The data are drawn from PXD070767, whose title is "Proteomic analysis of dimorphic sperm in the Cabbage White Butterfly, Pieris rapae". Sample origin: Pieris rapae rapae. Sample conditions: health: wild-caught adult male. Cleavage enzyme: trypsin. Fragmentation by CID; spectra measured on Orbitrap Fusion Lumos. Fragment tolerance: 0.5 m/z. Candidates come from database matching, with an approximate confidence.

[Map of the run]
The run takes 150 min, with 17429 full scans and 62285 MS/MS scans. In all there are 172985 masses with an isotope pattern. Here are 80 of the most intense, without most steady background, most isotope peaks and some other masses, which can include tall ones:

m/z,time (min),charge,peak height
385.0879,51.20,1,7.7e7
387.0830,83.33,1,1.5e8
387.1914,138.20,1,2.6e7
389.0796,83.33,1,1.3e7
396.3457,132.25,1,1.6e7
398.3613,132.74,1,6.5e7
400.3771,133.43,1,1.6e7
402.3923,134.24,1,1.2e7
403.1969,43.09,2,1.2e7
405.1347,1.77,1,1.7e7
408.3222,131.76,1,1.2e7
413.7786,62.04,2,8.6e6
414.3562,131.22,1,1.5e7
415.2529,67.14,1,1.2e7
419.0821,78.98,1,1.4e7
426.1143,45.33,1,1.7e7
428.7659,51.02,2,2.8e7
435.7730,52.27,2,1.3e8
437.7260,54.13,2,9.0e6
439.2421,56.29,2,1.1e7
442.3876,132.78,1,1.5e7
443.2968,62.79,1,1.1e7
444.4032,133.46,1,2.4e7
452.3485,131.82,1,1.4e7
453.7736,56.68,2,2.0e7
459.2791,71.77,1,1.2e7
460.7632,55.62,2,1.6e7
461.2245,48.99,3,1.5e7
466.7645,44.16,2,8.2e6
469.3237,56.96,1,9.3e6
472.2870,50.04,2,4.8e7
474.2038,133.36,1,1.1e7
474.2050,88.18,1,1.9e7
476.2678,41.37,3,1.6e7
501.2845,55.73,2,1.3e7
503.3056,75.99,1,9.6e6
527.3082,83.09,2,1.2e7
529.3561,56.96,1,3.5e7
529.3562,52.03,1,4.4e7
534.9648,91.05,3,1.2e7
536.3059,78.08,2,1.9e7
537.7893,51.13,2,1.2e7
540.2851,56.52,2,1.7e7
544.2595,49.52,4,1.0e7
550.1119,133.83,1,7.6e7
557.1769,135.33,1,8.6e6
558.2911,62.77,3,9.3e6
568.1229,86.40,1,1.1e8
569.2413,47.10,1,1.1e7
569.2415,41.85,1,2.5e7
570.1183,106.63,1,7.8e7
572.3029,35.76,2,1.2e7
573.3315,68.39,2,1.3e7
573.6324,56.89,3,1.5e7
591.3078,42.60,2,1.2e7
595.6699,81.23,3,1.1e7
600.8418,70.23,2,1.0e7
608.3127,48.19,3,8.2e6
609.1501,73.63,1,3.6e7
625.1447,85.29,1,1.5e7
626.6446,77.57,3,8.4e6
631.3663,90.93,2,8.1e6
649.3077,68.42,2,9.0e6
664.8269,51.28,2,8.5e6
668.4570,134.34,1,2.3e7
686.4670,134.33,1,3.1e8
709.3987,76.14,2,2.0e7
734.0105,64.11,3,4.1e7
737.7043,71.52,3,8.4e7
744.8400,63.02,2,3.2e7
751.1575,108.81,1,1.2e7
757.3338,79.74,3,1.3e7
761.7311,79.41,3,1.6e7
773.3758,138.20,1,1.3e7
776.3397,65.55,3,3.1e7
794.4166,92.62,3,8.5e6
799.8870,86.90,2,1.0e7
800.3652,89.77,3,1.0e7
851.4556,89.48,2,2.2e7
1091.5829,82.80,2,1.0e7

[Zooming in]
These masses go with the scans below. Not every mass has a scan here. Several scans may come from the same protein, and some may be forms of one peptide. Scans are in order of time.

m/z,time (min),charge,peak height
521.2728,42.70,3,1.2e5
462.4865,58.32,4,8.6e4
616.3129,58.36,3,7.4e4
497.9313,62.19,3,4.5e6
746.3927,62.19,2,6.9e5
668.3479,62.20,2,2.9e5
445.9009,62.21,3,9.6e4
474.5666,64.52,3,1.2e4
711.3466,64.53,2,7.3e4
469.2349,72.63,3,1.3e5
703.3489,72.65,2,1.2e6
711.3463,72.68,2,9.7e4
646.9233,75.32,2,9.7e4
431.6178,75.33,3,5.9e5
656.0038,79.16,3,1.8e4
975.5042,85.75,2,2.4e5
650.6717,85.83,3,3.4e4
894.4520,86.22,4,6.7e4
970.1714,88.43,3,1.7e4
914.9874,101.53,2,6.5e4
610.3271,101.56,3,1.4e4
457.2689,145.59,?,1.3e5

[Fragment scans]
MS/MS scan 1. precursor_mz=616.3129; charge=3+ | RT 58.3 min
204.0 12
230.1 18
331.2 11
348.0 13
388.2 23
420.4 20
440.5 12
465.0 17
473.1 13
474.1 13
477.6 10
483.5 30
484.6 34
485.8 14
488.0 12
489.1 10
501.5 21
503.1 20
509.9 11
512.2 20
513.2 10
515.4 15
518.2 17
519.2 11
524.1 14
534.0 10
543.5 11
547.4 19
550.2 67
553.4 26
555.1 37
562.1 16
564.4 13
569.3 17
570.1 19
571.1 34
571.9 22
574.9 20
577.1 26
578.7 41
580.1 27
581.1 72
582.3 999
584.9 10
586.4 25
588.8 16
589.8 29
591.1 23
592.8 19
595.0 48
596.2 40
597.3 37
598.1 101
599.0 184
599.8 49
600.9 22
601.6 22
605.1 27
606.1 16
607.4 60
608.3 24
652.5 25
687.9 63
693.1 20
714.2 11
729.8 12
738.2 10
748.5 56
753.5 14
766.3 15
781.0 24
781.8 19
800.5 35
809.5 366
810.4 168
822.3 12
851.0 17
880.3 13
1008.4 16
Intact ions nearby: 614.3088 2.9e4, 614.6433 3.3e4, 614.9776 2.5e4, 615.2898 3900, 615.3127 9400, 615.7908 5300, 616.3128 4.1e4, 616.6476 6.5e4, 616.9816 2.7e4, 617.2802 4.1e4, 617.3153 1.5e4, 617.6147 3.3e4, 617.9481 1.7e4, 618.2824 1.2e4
Sequence: TKGWAASHEMGGFVAIGK (secure, 99%)
What each peak is: 809.5 = y16 2+; 598.1 = b12-H2O 2+ or b6-NH3; 550.2 = b10 2+; 687.9 = y14 2+; 607.4 = b12 2+; 748.5 = y8; 578.7 = b11 2+; 484.6 = b9 2+; 652.5 = y13 2+; 781.0 = y15 2+; 388.2 = y4

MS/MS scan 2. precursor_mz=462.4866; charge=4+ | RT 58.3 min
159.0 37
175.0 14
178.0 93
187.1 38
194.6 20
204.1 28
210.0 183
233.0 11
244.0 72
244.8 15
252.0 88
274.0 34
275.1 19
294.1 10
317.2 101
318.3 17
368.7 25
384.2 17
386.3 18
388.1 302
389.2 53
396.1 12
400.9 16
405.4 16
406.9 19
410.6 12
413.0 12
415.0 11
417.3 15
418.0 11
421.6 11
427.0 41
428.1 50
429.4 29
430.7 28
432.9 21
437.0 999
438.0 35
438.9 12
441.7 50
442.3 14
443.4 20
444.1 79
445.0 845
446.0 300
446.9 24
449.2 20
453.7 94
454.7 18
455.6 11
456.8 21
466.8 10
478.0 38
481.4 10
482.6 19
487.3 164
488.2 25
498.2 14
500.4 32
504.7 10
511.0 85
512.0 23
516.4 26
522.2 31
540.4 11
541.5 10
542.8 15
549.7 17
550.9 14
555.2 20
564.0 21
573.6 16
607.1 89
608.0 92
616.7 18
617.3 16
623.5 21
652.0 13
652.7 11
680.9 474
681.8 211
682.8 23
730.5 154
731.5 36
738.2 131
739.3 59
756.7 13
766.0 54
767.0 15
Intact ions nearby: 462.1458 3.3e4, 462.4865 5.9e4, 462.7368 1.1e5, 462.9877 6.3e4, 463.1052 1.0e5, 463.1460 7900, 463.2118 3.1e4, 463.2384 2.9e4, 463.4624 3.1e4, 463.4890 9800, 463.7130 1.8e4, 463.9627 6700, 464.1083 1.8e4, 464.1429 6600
Sequence: TKGWAASHEMGGFVAIGK (secure, 99%)
What each peak is: 680.9 = b13 2+; 388.1 = y4; 487.3 = y5; 730.5 = b14 2+; 317.2 = y3; 607.1 = b12 2+; 511.0 = b15 3+; 766.0 = b15 2+; 389.2 = y4 M+1; 187.1 = y2-NH3; 204.1 = y2; 488.2 = y5 M+1

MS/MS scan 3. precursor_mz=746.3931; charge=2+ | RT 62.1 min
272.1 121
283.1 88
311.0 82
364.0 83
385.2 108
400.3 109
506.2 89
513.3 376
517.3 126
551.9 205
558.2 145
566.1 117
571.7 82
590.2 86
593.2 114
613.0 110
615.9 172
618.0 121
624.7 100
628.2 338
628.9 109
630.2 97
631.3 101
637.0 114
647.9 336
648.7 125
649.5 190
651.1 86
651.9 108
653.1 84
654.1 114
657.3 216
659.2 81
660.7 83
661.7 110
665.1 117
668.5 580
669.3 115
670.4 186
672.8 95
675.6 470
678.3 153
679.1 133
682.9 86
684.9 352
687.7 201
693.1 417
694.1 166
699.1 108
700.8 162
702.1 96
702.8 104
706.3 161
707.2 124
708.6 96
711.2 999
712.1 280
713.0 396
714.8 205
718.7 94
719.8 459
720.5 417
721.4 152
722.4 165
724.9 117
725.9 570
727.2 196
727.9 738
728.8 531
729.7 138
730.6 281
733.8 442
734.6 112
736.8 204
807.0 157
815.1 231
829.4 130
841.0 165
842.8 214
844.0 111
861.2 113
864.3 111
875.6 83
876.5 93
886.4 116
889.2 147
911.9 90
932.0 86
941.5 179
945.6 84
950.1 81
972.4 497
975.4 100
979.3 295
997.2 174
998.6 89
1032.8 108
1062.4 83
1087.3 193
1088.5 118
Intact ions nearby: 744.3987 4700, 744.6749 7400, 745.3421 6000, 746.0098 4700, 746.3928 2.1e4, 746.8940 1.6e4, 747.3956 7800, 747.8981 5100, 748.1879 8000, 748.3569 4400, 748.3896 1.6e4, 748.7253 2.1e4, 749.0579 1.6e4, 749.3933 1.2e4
Sequence: GVTFDSGSLDLKPR (probable, 90%)
What each peak is: 668.5 = y12 2+; 972.4 = y9; 513.3 = y4; 628.2 = y5; 979.3 = b10; 1087.3 = y10; 272.1 = y2; 1088.5 = y10 M+1; 864.3 = b9; 400.3 = y3

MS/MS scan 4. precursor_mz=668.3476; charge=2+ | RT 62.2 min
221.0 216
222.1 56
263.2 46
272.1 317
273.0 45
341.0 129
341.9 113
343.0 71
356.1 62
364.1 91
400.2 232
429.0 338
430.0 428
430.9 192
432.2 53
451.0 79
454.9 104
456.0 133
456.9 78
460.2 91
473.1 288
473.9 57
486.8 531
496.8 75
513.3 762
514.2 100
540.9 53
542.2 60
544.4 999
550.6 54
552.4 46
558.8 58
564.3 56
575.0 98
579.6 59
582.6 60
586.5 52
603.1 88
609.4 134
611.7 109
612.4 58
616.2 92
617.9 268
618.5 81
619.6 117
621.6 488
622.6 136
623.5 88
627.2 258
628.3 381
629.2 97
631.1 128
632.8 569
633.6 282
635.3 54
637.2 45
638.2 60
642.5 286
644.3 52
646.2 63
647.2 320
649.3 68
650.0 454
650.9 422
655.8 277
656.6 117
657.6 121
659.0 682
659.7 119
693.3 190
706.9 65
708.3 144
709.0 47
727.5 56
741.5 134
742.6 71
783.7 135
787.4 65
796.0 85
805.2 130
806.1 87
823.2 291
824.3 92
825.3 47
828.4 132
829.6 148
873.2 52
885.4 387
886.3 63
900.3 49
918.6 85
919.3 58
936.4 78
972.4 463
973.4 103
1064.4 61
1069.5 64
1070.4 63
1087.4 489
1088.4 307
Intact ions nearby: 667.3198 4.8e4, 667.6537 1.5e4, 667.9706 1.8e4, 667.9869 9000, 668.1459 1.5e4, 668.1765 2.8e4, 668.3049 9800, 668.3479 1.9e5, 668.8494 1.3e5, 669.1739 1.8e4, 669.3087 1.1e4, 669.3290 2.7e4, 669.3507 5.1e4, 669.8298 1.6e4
Against scan 3, the neutral mass is about 156.09 Da lighter. The two peak together, so the shorter may have broken off the longer in the ion source. The peaks in common include that scan's y2, y3, y4, y5, y9 and y10. Shifted by that mass: that scan's b9 to 708.3 (b7 here), b10 to 823.2 (b8 here).
Sequence: TFDSGSLDLKPR (secure, 99%)
What each peak is: 544.4 = y10 2+; 513.3 = y4; 659.0 = p-H2O 2+; 486.8 = y9 2+; 1087.4 = y10; 972.4 = y9; 885.4 = y8; 628.3 = y5; 272.1 = y2; 1088.4 = y10 M+1; 823.2 = b8; 617.9 = y11 2+; 400.2 = y3; 221.0 = a2; 708.3 = b7; 741.5 = y6; 828.4 = y7; 805.2 = b8-H2O; 973.4 = y9 M+1; 514.2 = y4 M+1; 629.2 = y5 M+1; 824.3 = b8 M+1; 364.1 = b3; 806.1 = b8-H2O M+1; 451.0 = b4; 936.4 = b9; 742.6 = y6 M+1; 1069.5 = y10-H2O; 886.3 = y8 M+1; 1064.4 = b10

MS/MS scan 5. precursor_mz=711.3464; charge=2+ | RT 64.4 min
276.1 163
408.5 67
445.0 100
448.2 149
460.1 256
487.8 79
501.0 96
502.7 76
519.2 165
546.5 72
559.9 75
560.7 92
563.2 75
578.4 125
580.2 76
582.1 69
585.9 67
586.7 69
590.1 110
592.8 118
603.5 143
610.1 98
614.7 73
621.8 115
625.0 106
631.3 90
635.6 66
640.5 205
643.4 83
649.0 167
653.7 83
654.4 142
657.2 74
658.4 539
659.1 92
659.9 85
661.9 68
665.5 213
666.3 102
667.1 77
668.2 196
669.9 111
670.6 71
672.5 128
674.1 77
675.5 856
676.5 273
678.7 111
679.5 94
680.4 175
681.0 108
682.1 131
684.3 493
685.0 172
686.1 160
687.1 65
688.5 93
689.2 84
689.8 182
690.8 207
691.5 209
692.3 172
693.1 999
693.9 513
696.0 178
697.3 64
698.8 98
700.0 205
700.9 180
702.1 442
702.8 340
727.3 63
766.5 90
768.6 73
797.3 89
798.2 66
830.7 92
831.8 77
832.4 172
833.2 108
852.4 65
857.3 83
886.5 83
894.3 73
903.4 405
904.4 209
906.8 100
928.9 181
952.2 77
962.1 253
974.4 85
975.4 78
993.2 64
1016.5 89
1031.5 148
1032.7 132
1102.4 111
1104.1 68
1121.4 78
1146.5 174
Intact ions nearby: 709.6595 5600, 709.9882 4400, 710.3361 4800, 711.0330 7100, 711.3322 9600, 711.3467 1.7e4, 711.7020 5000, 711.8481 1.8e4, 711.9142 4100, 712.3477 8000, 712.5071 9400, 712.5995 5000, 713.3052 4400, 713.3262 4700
Sequence: GDM[+15.9949]AGAAC[+57.0215]VLAITR (secure, 99%)
What each peak is: 702.1 = p-H2O 2+; 903.4 = y8; 460.1 = y4; 962.1 = b10; 904.4 = y8 M+1; 1146.5 = b12; 832.4 = y7; 519.2 = b6; 276.1 = y2; 448.2 = b5; 1031.5 = y10; 672.5 = y6; 1102.4 = y11; 590.1 = b7; 833.2 = y7 M+1; 501.0 = b6-H2O; 974.4 = y9; 487.8 = y9 2+

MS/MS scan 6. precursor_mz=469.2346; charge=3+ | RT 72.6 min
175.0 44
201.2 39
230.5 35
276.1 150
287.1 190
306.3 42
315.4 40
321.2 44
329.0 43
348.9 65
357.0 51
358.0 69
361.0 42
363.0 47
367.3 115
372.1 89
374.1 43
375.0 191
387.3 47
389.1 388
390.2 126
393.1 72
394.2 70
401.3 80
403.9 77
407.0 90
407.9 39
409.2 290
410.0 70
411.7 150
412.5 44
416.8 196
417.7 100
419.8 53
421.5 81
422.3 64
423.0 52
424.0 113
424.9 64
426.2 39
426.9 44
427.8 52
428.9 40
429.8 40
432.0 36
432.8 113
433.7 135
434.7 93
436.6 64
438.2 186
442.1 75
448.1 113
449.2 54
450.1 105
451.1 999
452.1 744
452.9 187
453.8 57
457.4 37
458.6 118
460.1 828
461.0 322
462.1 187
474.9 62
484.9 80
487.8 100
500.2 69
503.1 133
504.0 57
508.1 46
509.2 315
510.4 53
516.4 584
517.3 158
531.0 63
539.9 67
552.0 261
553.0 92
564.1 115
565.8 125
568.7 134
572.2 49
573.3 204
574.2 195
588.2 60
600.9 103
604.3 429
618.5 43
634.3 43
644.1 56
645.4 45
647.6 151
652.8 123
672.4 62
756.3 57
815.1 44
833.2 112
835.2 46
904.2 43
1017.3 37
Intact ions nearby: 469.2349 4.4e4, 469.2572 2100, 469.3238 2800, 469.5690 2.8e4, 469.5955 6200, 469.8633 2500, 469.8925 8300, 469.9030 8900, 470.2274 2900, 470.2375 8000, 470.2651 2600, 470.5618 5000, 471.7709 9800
Compared with scan 5, this peptide measures about 16.00 Da lighter. The peaks in common include that scan's y2, y4, y6 and y9 2+. Shifted by that mass: that scan's b5 to 432.0, b6 to 503.1.
Sequence: GDMAGAAC[+57.0215]VLAITR (secure, 99%)
What each peak is: 460.1 = y4; 516.4 = y10 2+; 389.1 = y3; 461.0 = y4 M+1; 509.2 = b11 2+; 552.0 = y11 2+; 573.3 = y5; 416.8 = y7 2+; 375.0 = b4; 287.1 = y5 2+; 276.1 = y2; 503.1 = b6; 390.2 = y3 M+1; 565.8 = b12 2+; 833.2 = b9; 487.8 = y9 2+; 672.4 = y6; 504.0 = b6 M+1; 357.0 = b4-H2O; 175.0 = y1; 1017.3 = b11; 432.0 = b5

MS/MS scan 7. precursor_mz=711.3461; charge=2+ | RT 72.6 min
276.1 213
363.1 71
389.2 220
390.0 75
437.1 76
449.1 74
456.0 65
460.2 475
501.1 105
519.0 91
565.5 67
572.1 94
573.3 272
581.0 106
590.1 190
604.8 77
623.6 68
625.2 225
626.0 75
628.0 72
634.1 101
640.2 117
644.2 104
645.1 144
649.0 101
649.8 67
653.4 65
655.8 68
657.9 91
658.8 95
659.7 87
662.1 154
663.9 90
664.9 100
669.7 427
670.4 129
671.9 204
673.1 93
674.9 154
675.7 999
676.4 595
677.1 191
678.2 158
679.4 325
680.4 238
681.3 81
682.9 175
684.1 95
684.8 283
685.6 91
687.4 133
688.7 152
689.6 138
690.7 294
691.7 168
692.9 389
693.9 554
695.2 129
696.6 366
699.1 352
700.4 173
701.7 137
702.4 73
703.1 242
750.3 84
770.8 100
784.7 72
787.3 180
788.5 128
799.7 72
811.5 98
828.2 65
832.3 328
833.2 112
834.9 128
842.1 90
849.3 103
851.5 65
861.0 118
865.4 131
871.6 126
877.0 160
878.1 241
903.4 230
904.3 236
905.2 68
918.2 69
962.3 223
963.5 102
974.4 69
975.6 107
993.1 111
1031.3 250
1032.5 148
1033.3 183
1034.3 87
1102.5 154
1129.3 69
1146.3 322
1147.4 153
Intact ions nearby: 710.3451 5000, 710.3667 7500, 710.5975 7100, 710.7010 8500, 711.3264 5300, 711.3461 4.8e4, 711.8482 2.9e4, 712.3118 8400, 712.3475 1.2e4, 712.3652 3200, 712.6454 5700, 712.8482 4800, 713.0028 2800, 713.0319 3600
The same precursor as scan 5, but 8 min later. Shared peaks include that scan's b10, b12, y2, y4, y7, y8, y9 and y11.
Sequence: GDM[+15.9949]AGAAC[+57.0215]VLAITR (secure, 99%)
What each peak is: 460.2 = y4; 832.3 = y7; 1146.3 = b12; 573.3 = y5; 903.4 = y8; 625.2 = y12 2+; 962.3 = b10; 389.2 = y3; 276.1 = y2; 590.1 = b7; 1033.3 = b11; 682.9 = y13 2+; 1102.5 = y11; 1147.4 = b12 M+1; 833.2 = y7 M+1; 501.1 = b6-H2O; 849.3 = b9; 963.5 = b10 M+1; 572.1 = b7-H2O; 519.0 = b6; 1034.3 = b11 M+1; 750.3 = b8; 390.0 = y3 M+1; 702.4 = p-H2O 2+; 363.1 = a4; 974.4 = y9

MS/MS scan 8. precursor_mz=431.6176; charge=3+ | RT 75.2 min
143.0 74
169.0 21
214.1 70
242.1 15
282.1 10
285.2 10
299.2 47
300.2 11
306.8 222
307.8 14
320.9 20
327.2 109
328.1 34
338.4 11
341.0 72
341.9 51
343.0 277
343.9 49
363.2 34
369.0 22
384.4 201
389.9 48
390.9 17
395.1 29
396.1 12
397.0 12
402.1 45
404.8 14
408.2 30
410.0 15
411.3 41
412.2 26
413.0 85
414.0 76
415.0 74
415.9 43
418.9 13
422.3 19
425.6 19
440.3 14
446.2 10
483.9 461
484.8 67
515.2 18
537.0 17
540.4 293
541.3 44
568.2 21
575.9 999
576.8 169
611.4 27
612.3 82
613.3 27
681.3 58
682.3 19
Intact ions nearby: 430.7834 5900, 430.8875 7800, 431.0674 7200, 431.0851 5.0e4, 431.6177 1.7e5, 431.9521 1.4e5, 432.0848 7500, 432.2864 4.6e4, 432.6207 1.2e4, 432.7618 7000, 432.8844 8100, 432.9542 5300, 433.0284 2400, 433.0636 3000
Sequence: AAALLKLPINIR (secure, 99%)
What each peak is: 575.9 = y10 2+; 483.9 = y8 2+; 540.4 = y9 2+; 306.8 = y5 2+; 384.4 = y10 3+; 327.2 = b4; 612.3 = y5; 143.0 = b2; 214.1 = b3; 389.9 = b8 2+; 299.2 = a4; 402.1 = y3; 363.2 = y6 2+; 611.4 = y11 2+; 613.3 = y5 M+1

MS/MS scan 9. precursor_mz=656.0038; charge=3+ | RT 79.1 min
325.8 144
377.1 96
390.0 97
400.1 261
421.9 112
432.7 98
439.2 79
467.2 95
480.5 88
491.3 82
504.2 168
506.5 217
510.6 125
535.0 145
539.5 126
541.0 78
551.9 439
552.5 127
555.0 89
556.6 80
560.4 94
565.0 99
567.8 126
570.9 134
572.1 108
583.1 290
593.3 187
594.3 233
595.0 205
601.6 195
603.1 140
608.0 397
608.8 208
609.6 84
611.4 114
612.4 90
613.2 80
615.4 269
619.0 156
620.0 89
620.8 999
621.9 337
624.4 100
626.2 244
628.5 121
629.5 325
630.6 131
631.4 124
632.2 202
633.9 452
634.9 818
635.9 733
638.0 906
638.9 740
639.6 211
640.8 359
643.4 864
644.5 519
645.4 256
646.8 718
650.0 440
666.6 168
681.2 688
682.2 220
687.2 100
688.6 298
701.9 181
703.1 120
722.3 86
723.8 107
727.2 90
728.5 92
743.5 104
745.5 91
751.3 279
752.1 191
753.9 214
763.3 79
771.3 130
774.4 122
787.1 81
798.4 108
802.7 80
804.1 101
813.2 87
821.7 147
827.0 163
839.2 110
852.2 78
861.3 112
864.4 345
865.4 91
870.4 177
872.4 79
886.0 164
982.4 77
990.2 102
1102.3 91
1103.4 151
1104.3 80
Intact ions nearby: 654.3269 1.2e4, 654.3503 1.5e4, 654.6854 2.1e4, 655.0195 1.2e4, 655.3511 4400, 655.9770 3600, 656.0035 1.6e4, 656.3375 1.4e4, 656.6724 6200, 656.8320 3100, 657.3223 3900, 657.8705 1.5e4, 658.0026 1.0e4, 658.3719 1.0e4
Sequence: YLQEM[+15.9949]PPNILTPTSFAK (probable, 90%)
What each peak is: 643.4 = y12 2+; 681.2 = b5; 551.9 = b9 2+; 608.0 = b10 2+; 864.4 = y8; 751.3 = y7; 682.2 = b5 M+1; 595.0 = y11 2+; 432.7 = y8 2+; 377.1 = a3; 865.4 = y8 M+1

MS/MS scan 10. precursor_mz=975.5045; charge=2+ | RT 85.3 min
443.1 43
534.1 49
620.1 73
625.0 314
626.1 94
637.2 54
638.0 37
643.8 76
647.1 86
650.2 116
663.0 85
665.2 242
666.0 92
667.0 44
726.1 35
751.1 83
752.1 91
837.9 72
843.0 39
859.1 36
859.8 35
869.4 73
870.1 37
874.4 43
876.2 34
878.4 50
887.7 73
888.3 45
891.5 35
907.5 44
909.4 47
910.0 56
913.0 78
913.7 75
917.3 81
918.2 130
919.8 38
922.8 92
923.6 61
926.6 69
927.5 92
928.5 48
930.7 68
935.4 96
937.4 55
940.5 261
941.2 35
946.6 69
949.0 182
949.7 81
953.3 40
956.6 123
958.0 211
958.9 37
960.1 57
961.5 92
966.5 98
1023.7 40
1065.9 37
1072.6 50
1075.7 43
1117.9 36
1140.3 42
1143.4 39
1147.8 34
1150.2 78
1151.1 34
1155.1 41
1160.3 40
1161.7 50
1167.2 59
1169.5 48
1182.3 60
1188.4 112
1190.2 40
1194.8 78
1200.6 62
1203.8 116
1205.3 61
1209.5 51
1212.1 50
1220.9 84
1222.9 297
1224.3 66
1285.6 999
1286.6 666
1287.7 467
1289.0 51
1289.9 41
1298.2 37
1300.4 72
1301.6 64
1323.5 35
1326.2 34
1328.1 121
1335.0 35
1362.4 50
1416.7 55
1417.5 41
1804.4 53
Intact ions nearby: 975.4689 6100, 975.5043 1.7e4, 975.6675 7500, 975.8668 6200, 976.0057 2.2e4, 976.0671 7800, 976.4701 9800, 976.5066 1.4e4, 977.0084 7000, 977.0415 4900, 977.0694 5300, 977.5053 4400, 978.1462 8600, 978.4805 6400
Sequence: YLQEMPPNILTPTSFAK (probable, 90%)
What each peak is: 1285.6 = y12; 1286.6 = y12 M+1; 665.2 = b5; 650.2 = y6; 1188.4 = y11; 966.5 = p-H2O 2+; 666.0 = b5 M+1; 647.1 = b5-H2O; 751.1 = y7; 1300.4 = b11; 1301.6 = b11 M+1; 1416.7 = y13; 637.2 = a5; 534.1 = b4; 859.1 = b7

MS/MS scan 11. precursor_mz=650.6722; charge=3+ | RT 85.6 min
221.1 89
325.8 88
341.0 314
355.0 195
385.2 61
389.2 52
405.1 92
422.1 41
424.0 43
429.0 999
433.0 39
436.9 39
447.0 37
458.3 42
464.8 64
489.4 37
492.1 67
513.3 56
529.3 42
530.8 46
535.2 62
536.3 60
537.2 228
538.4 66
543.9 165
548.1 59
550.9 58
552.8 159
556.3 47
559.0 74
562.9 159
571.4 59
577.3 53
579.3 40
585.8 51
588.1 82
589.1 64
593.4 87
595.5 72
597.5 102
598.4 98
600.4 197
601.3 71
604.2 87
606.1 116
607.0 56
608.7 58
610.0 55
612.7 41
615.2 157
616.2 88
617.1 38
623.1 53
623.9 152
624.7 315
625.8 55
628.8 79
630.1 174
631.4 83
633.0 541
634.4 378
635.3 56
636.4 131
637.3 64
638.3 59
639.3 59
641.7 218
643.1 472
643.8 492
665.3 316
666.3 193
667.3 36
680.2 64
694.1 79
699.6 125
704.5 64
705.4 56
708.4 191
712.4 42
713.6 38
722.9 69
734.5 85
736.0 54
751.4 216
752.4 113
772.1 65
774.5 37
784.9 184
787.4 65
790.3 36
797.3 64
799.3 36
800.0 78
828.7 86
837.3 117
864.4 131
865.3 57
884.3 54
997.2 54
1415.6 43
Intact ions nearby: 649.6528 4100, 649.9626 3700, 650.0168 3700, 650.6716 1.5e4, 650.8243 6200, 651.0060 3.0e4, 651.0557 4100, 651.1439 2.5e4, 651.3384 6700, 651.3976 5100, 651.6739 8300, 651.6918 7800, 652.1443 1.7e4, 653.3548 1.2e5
Against scan 9, this peptide measures about 15.99 Da lighter. The peaks in common include that scan's y7, y8 and y12 2+. Shifted by that mass, divided by the ion's charge: scan 9's b5 to 665.3, b9 2+ to 543.9, b10 2+ to 600.4.
Sequence: YLQEMPPNILTPTSFAK (secure, 99%)
What each peak is: 643.8 = y12 2+; 634.4 = y12-H2O 2+; 665.3 = b5; 537.2 = y10-H2O 2+; 641.7 = b11-H2O 2+; 751.4 = y7; 600.4 = b10 2+; 543.9 = b9 2+; 864.4 = y8; 699.6 = b12 2+; 837.3 = y15 2+; 752.4 = y7 M+1; 405.1 = b3; 325.8 = y6 2+; 734.5 = y7-NH3 or a6; 865.3 = y8 M+1; 489.4 = y9 2+

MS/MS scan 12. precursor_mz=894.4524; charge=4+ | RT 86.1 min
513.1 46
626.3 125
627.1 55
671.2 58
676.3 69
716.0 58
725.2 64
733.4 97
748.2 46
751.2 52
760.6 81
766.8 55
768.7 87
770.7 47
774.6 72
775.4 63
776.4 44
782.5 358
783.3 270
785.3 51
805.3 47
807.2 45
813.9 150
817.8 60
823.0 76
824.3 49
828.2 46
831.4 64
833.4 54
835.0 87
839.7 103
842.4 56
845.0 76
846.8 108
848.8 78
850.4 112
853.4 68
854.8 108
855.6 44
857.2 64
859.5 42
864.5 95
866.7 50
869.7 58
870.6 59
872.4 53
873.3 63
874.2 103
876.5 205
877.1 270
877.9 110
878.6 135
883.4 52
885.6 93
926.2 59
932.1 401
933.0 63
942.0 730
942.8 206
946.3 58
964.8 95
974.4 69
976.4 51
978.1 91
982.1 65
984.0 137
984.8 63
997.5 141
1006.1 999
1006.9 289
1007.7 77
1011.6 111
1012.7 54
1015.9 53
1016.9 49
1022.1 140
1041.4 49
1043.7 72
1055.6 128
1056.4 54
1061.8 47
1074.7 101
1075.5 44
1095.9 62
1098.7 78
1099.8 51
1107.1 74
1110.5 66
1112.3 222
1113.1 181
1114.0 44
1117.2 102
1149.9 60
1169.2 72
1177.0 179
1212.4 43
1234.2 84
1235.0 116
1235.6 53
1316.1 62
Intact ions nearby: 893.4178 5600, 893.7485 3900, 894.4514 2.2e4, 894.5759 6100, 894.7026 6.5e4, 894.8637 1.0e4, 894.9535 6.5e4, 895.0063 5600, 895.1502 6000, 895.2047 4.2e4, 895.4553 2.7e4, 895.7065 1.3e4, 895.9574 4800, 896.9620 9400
Sequence: DKGLVLGVYYNENVQGEAAILTASAQKYDSETK (probable, 90%)
What each peak is: 1006.1 = y19 2+; 942.0 = y18 2+; 932.1 = y25 3+; 782.5 = b8; 1177.0 = y22 2+; 984.0 = y27 3+; 1055.6 = y20 2+; 626.3 = b6; 846.8 = b15 2+; 733.4 = b13 2+; 1234.2 = y23 2+; 627.1 = b6 M+1

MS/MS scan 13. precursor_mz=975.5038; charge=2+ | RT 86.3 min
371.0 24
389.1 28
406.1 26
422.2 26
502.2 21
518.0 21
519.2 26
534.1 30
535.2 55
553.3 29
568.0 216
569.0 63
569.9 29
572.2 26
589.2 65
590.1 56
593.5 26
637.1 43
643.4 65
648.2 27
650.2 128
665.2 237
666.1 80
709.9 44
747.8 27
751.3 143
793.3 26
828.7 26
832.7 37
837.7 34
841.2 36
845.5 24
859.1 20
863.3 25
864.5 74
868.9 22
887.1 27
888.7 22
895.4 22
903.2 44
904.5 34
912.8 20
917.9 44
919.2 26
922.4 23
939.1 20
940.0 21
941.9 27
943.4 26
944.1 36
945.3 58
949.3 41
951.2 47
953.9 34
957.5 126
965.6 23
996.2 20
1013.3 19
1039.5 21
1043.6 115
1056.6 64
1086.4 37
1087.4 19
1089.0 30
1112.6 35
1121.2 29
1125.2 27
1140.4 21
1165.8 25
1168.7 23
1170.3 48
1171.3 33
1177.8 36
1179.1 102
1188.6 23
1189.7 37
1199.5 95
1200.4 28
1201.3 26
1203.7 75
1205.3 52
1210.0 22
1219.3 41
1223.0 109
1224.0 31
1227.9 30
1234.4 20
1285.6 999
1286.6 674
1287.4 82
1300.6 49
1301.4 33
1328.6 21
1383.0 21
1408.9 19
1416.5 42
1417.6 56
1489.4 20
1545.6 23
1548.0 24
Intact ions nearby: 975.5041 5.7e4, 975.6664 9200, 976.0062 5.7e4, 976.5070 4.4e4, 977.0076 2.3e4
The same precursor as scan 10. The peaks in common include that scan's b5, b11, y6, y7, y11 and y12.
Sequence: YLQEMPPNILTPTSFAK (secure, 99%)
What each peak is: 1285.6 = y12; 1286.6 = y12 M+1; 665.2 = b5; 751.3 = y7; 650.2 = y6; 1199.5 = b10; 666.1 = b5 M+1; 864.5 = y8; 535.2 = y5-H2O; 1300.6 = b11; 637.1 = a5; 553.3 = y5; 1200.4 = b10 M+1; 648.2 = b5-NH3; 1188.6 = y11

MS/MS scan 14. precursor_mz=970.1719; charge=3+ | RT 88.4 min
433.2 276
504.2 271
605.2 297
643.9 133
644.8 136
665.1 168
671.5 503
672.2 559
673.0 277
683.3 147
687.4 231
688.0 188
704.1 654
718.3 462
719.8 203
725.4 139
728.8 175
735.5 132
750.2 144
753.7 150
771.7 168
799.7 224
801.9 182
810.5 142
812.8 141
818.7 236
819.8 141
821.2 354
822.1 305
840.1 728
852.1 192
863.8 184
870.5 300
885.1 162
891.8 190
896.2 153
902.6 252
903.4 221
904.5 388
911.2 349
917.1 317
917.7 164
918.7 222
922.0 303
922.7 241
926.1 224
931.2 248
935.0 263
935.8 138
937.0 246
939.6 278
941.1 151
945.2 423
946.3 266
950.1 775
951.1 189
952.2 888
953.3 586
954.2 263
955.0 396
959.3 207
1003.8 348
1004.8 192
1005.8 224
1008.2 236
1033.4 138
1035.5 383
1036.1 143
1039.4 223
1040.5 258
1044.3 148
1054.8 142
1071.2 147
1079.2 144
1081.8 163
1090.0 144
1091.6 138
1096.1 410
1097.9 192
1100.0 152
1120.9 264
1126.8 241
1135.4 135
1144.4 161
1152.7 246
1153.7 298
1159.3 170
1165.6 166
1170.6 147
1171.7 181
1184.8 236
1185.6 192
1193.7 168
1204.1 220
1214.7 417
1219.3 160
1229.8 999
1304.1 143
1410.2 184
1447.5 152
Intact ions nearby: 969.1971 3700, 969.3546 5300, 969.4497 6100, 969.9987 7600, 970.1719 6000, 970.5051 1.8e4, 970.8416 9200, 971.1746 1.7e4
Sequence: [+57.0215]-DKGLVLGVYYNENVQGEAAILTASAQK (favoured, 70%)
What each peak is: 1229.8 = b23-H2O 2+; 718.3 = y7; 1096.1 = b20 2+; 1035.5 = y19 2+; 1003.8 = b18 2+; 605.2 = y6; 433.2 = y4; 504.2 = y5; 902.6 = y9; 1152.7 = b21 2+; 1039.4 = b19 2+; 1165.6 = b10; 683.3 = b6

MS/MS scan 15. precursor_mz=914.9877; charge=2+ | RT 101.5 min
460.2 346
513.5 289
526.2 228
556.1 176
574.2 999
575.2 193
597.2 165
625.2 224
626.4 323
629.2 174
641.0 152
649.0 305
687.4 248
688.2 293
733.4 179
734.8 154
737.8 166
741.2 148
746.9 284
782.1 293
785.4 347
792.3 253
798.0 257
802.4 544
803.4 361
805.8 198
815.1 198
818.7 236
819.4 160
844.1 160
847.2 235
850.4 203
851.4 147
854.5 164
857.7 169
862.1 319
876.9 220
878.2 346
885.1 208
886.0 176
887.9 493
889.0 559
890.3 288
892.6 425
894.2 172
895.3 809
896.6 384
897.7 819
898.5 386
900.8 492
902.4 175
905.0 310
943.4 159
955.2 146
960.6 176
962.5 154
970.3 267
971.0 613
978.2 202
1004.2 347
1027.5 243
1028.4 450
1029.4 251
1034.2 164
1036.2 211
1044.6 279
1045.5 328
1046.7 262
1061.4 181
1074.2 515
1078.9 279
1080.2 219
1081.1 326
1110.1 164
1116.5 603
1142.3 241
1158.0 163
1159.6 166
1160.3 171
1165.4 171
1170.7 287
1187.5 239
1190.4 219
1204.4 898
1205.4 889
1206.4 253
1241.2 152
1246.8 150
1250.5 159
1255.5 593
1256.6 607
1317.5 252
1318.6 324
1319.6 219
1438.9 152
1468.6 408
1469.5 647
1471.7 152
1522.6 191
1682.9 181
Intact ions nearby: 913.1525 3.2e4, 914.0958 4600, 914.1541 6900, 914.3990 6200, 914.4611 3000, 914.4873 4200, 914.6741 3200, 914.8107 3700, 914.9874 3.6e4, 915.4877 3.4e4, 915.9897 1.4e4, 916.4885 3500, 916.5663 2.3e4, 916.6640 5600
Sequence: LAVDLLC[+57.0215]ELDINVDVK (secure, 99%)
What each peak is: 574.2 = y5; 1204.4 = y10; 1255.5 = b11; 802.4 = y7; 1468.6 = b13; 803.4 = y7 M+1; 785.4 = b7; 460.2 = y4; 1044.6 = y9; 1317.5 = y11; 687.4 = y6; 1027.5 = b9; 1142.3 = b10; 625.2 = b6; 575.2 = y5 M+1; 1682.9 = b15; 556.1 = y5-H2O

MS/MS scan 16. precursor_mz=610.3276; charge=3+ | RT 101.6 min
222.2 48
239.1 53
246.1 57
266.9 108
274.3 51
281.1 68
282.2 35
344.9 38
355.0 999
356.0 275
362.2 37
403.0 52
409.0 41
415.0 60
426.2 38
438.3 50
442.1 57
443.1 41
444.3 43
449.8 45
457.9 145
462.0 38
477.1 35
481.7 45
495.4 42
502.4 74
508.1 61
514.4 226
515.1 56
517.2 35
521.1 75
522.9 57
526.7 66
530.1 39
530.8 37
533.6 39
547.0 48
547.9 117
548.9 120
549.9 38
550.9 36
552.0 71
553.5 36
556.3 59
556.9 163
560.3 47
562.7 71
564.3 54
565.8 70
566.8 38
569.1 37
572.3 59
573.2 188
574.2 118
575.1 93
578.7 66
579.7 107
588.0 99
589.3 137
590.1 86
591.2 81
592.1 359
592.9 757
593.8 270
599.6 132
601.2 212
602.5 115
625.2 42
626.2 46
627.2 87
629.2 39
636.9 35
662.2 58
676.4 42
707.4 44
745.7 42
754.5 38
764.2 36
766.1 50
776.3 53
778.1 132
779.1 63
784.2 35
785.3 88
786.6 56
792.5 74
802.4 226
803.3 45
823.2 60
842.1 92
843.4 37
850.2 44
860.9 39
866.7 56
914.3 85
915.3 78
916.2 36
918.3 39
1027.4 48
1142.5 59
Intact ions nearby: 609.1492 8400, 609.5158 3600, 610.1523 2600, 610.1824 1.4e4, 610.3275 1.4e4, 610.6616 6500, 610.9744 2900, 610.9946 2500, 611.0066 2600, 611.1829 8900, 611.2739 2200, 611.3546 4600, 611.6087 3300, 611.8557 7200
Same neutral mass as scan 15, in a different charge state and at about the same time. The peaks in common include that scan's b6, b7, b10 and y7.
Sequence: LAVDLLC[+57.0215]ELDINVDVK (secure, 99%)
What each peak is: 514.4 = b9 2+; 802.4 = y7; 457.9 = b8 2+; 842.1 = b15 2+; 785.3 = b7; 914.3 = b8; 1142.5 = b10; 246.1 = y2; 803.3 = y7 M+1; 625.2 = b6

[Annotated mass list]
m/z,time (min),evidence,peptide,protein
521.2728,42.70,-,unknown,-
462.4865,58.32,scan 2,TKGWAASHEMGGFVAIGK,Cytosol aminopeptidase (A0A821LFF9)
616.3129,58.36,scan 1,TKGWAASHEMGGFVAIGK,Cytosol aminopeptidase (A0A821LFF9)
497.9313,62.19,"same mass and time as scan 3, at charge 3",GVTFDSGSLDLKPR,Cytosol aminopeptidase (A0A821LFF9)
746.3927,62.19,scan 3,GVTFDSGSLDLKPR,Cytosol aminopeptidase (A0A821LFF9)
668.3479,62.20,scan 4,TFDSGSLDLKPR,Cytosol aminopeptidase (A0A821LFF9)
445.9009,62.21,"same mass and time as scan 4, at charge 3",TFDSGSLDLKPR,Cytosol aminopeptidase (A0A821LFF9)
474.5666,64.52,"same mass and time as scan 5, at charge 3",GDM[+15.9949]AGAAC[+57.0215]VLAITR,Cytosol aminopeptidase (A0A821LFF9)
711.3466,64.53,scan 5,GDM[+15.9949]AGAAC[+57.0215]VLAITR,Cytosol aminopeptidase (A0A821LFF9)
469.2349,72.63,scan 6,GDMAGAAC[+57.0215]VLAITR,Cytosol aminopeptidase (A0A821LFF9)
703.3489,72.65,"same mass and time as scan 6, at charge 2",GDMAGAAC[+57.0215]VLAITR,Cytosol aminopeptidase (A0A821LFF9)
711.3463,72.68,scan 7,GDM[+15.9949]AGAAC[+57.0215]VLAITR,Cytosol aminopeptidase (A0A821LFF9)
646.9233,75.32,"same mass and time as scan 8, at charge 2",AAALLKLPINIR,Cytosol aminopeptidase (A0A821LFF9)
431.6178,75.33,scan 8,AAALLKLPINIR,Cytosol aminopeptidase (A0A821LFF9)
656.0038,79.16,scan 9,YLQEM[+15.9949]PPNILTPTSFAK,Cytosol aminopeptidase (A0A821LFF9)
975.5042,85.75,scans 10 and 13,YLQEMPPNILTPTSFAK,Cytosol aminopeptidase (A0A821LFF9)
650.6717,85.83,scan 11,YLQEMPPNILTPTSFAK,Cytosol aminopeptidase (A0A821LFF9)
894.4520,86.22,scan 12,DKGLVLGVYYNENVQGEAAILTASAQKYDSETK,Cytosol aminopeptidase (A0A821LFF9)
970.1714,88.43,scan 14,[+57.0215]-DKGLVLGVYYNENVQGEAAILTASAQK (uncertain),"Cytosol aminopeptidase (A0A821LFF9), if the peptide is right"
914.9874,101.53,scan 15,LAVDLLC[+57.0215]ELDINVDVK,Cytosol aminopeptidase (A0A821LFF9)
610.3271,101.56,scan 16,LAVDLLC[+57.0215]ELDINVDVK,Cytosol aminopeptidase (A0A821LFF9)
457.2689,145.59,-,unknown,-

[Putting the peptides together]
- Scans 1, 2, 3, 4, 5, 6, 7, 8, 9, 10, 11, 12, 13, 15 and 16: 8 peptides of Cytosol aminopeptidase (PMACD_LOCUS605, A0A821LFF9, Pieris macdunnoughi). These scans cover residues 42-74, 214-264, 293-306 and 314-339 of its 531 residues. Scan 14 may belong here too.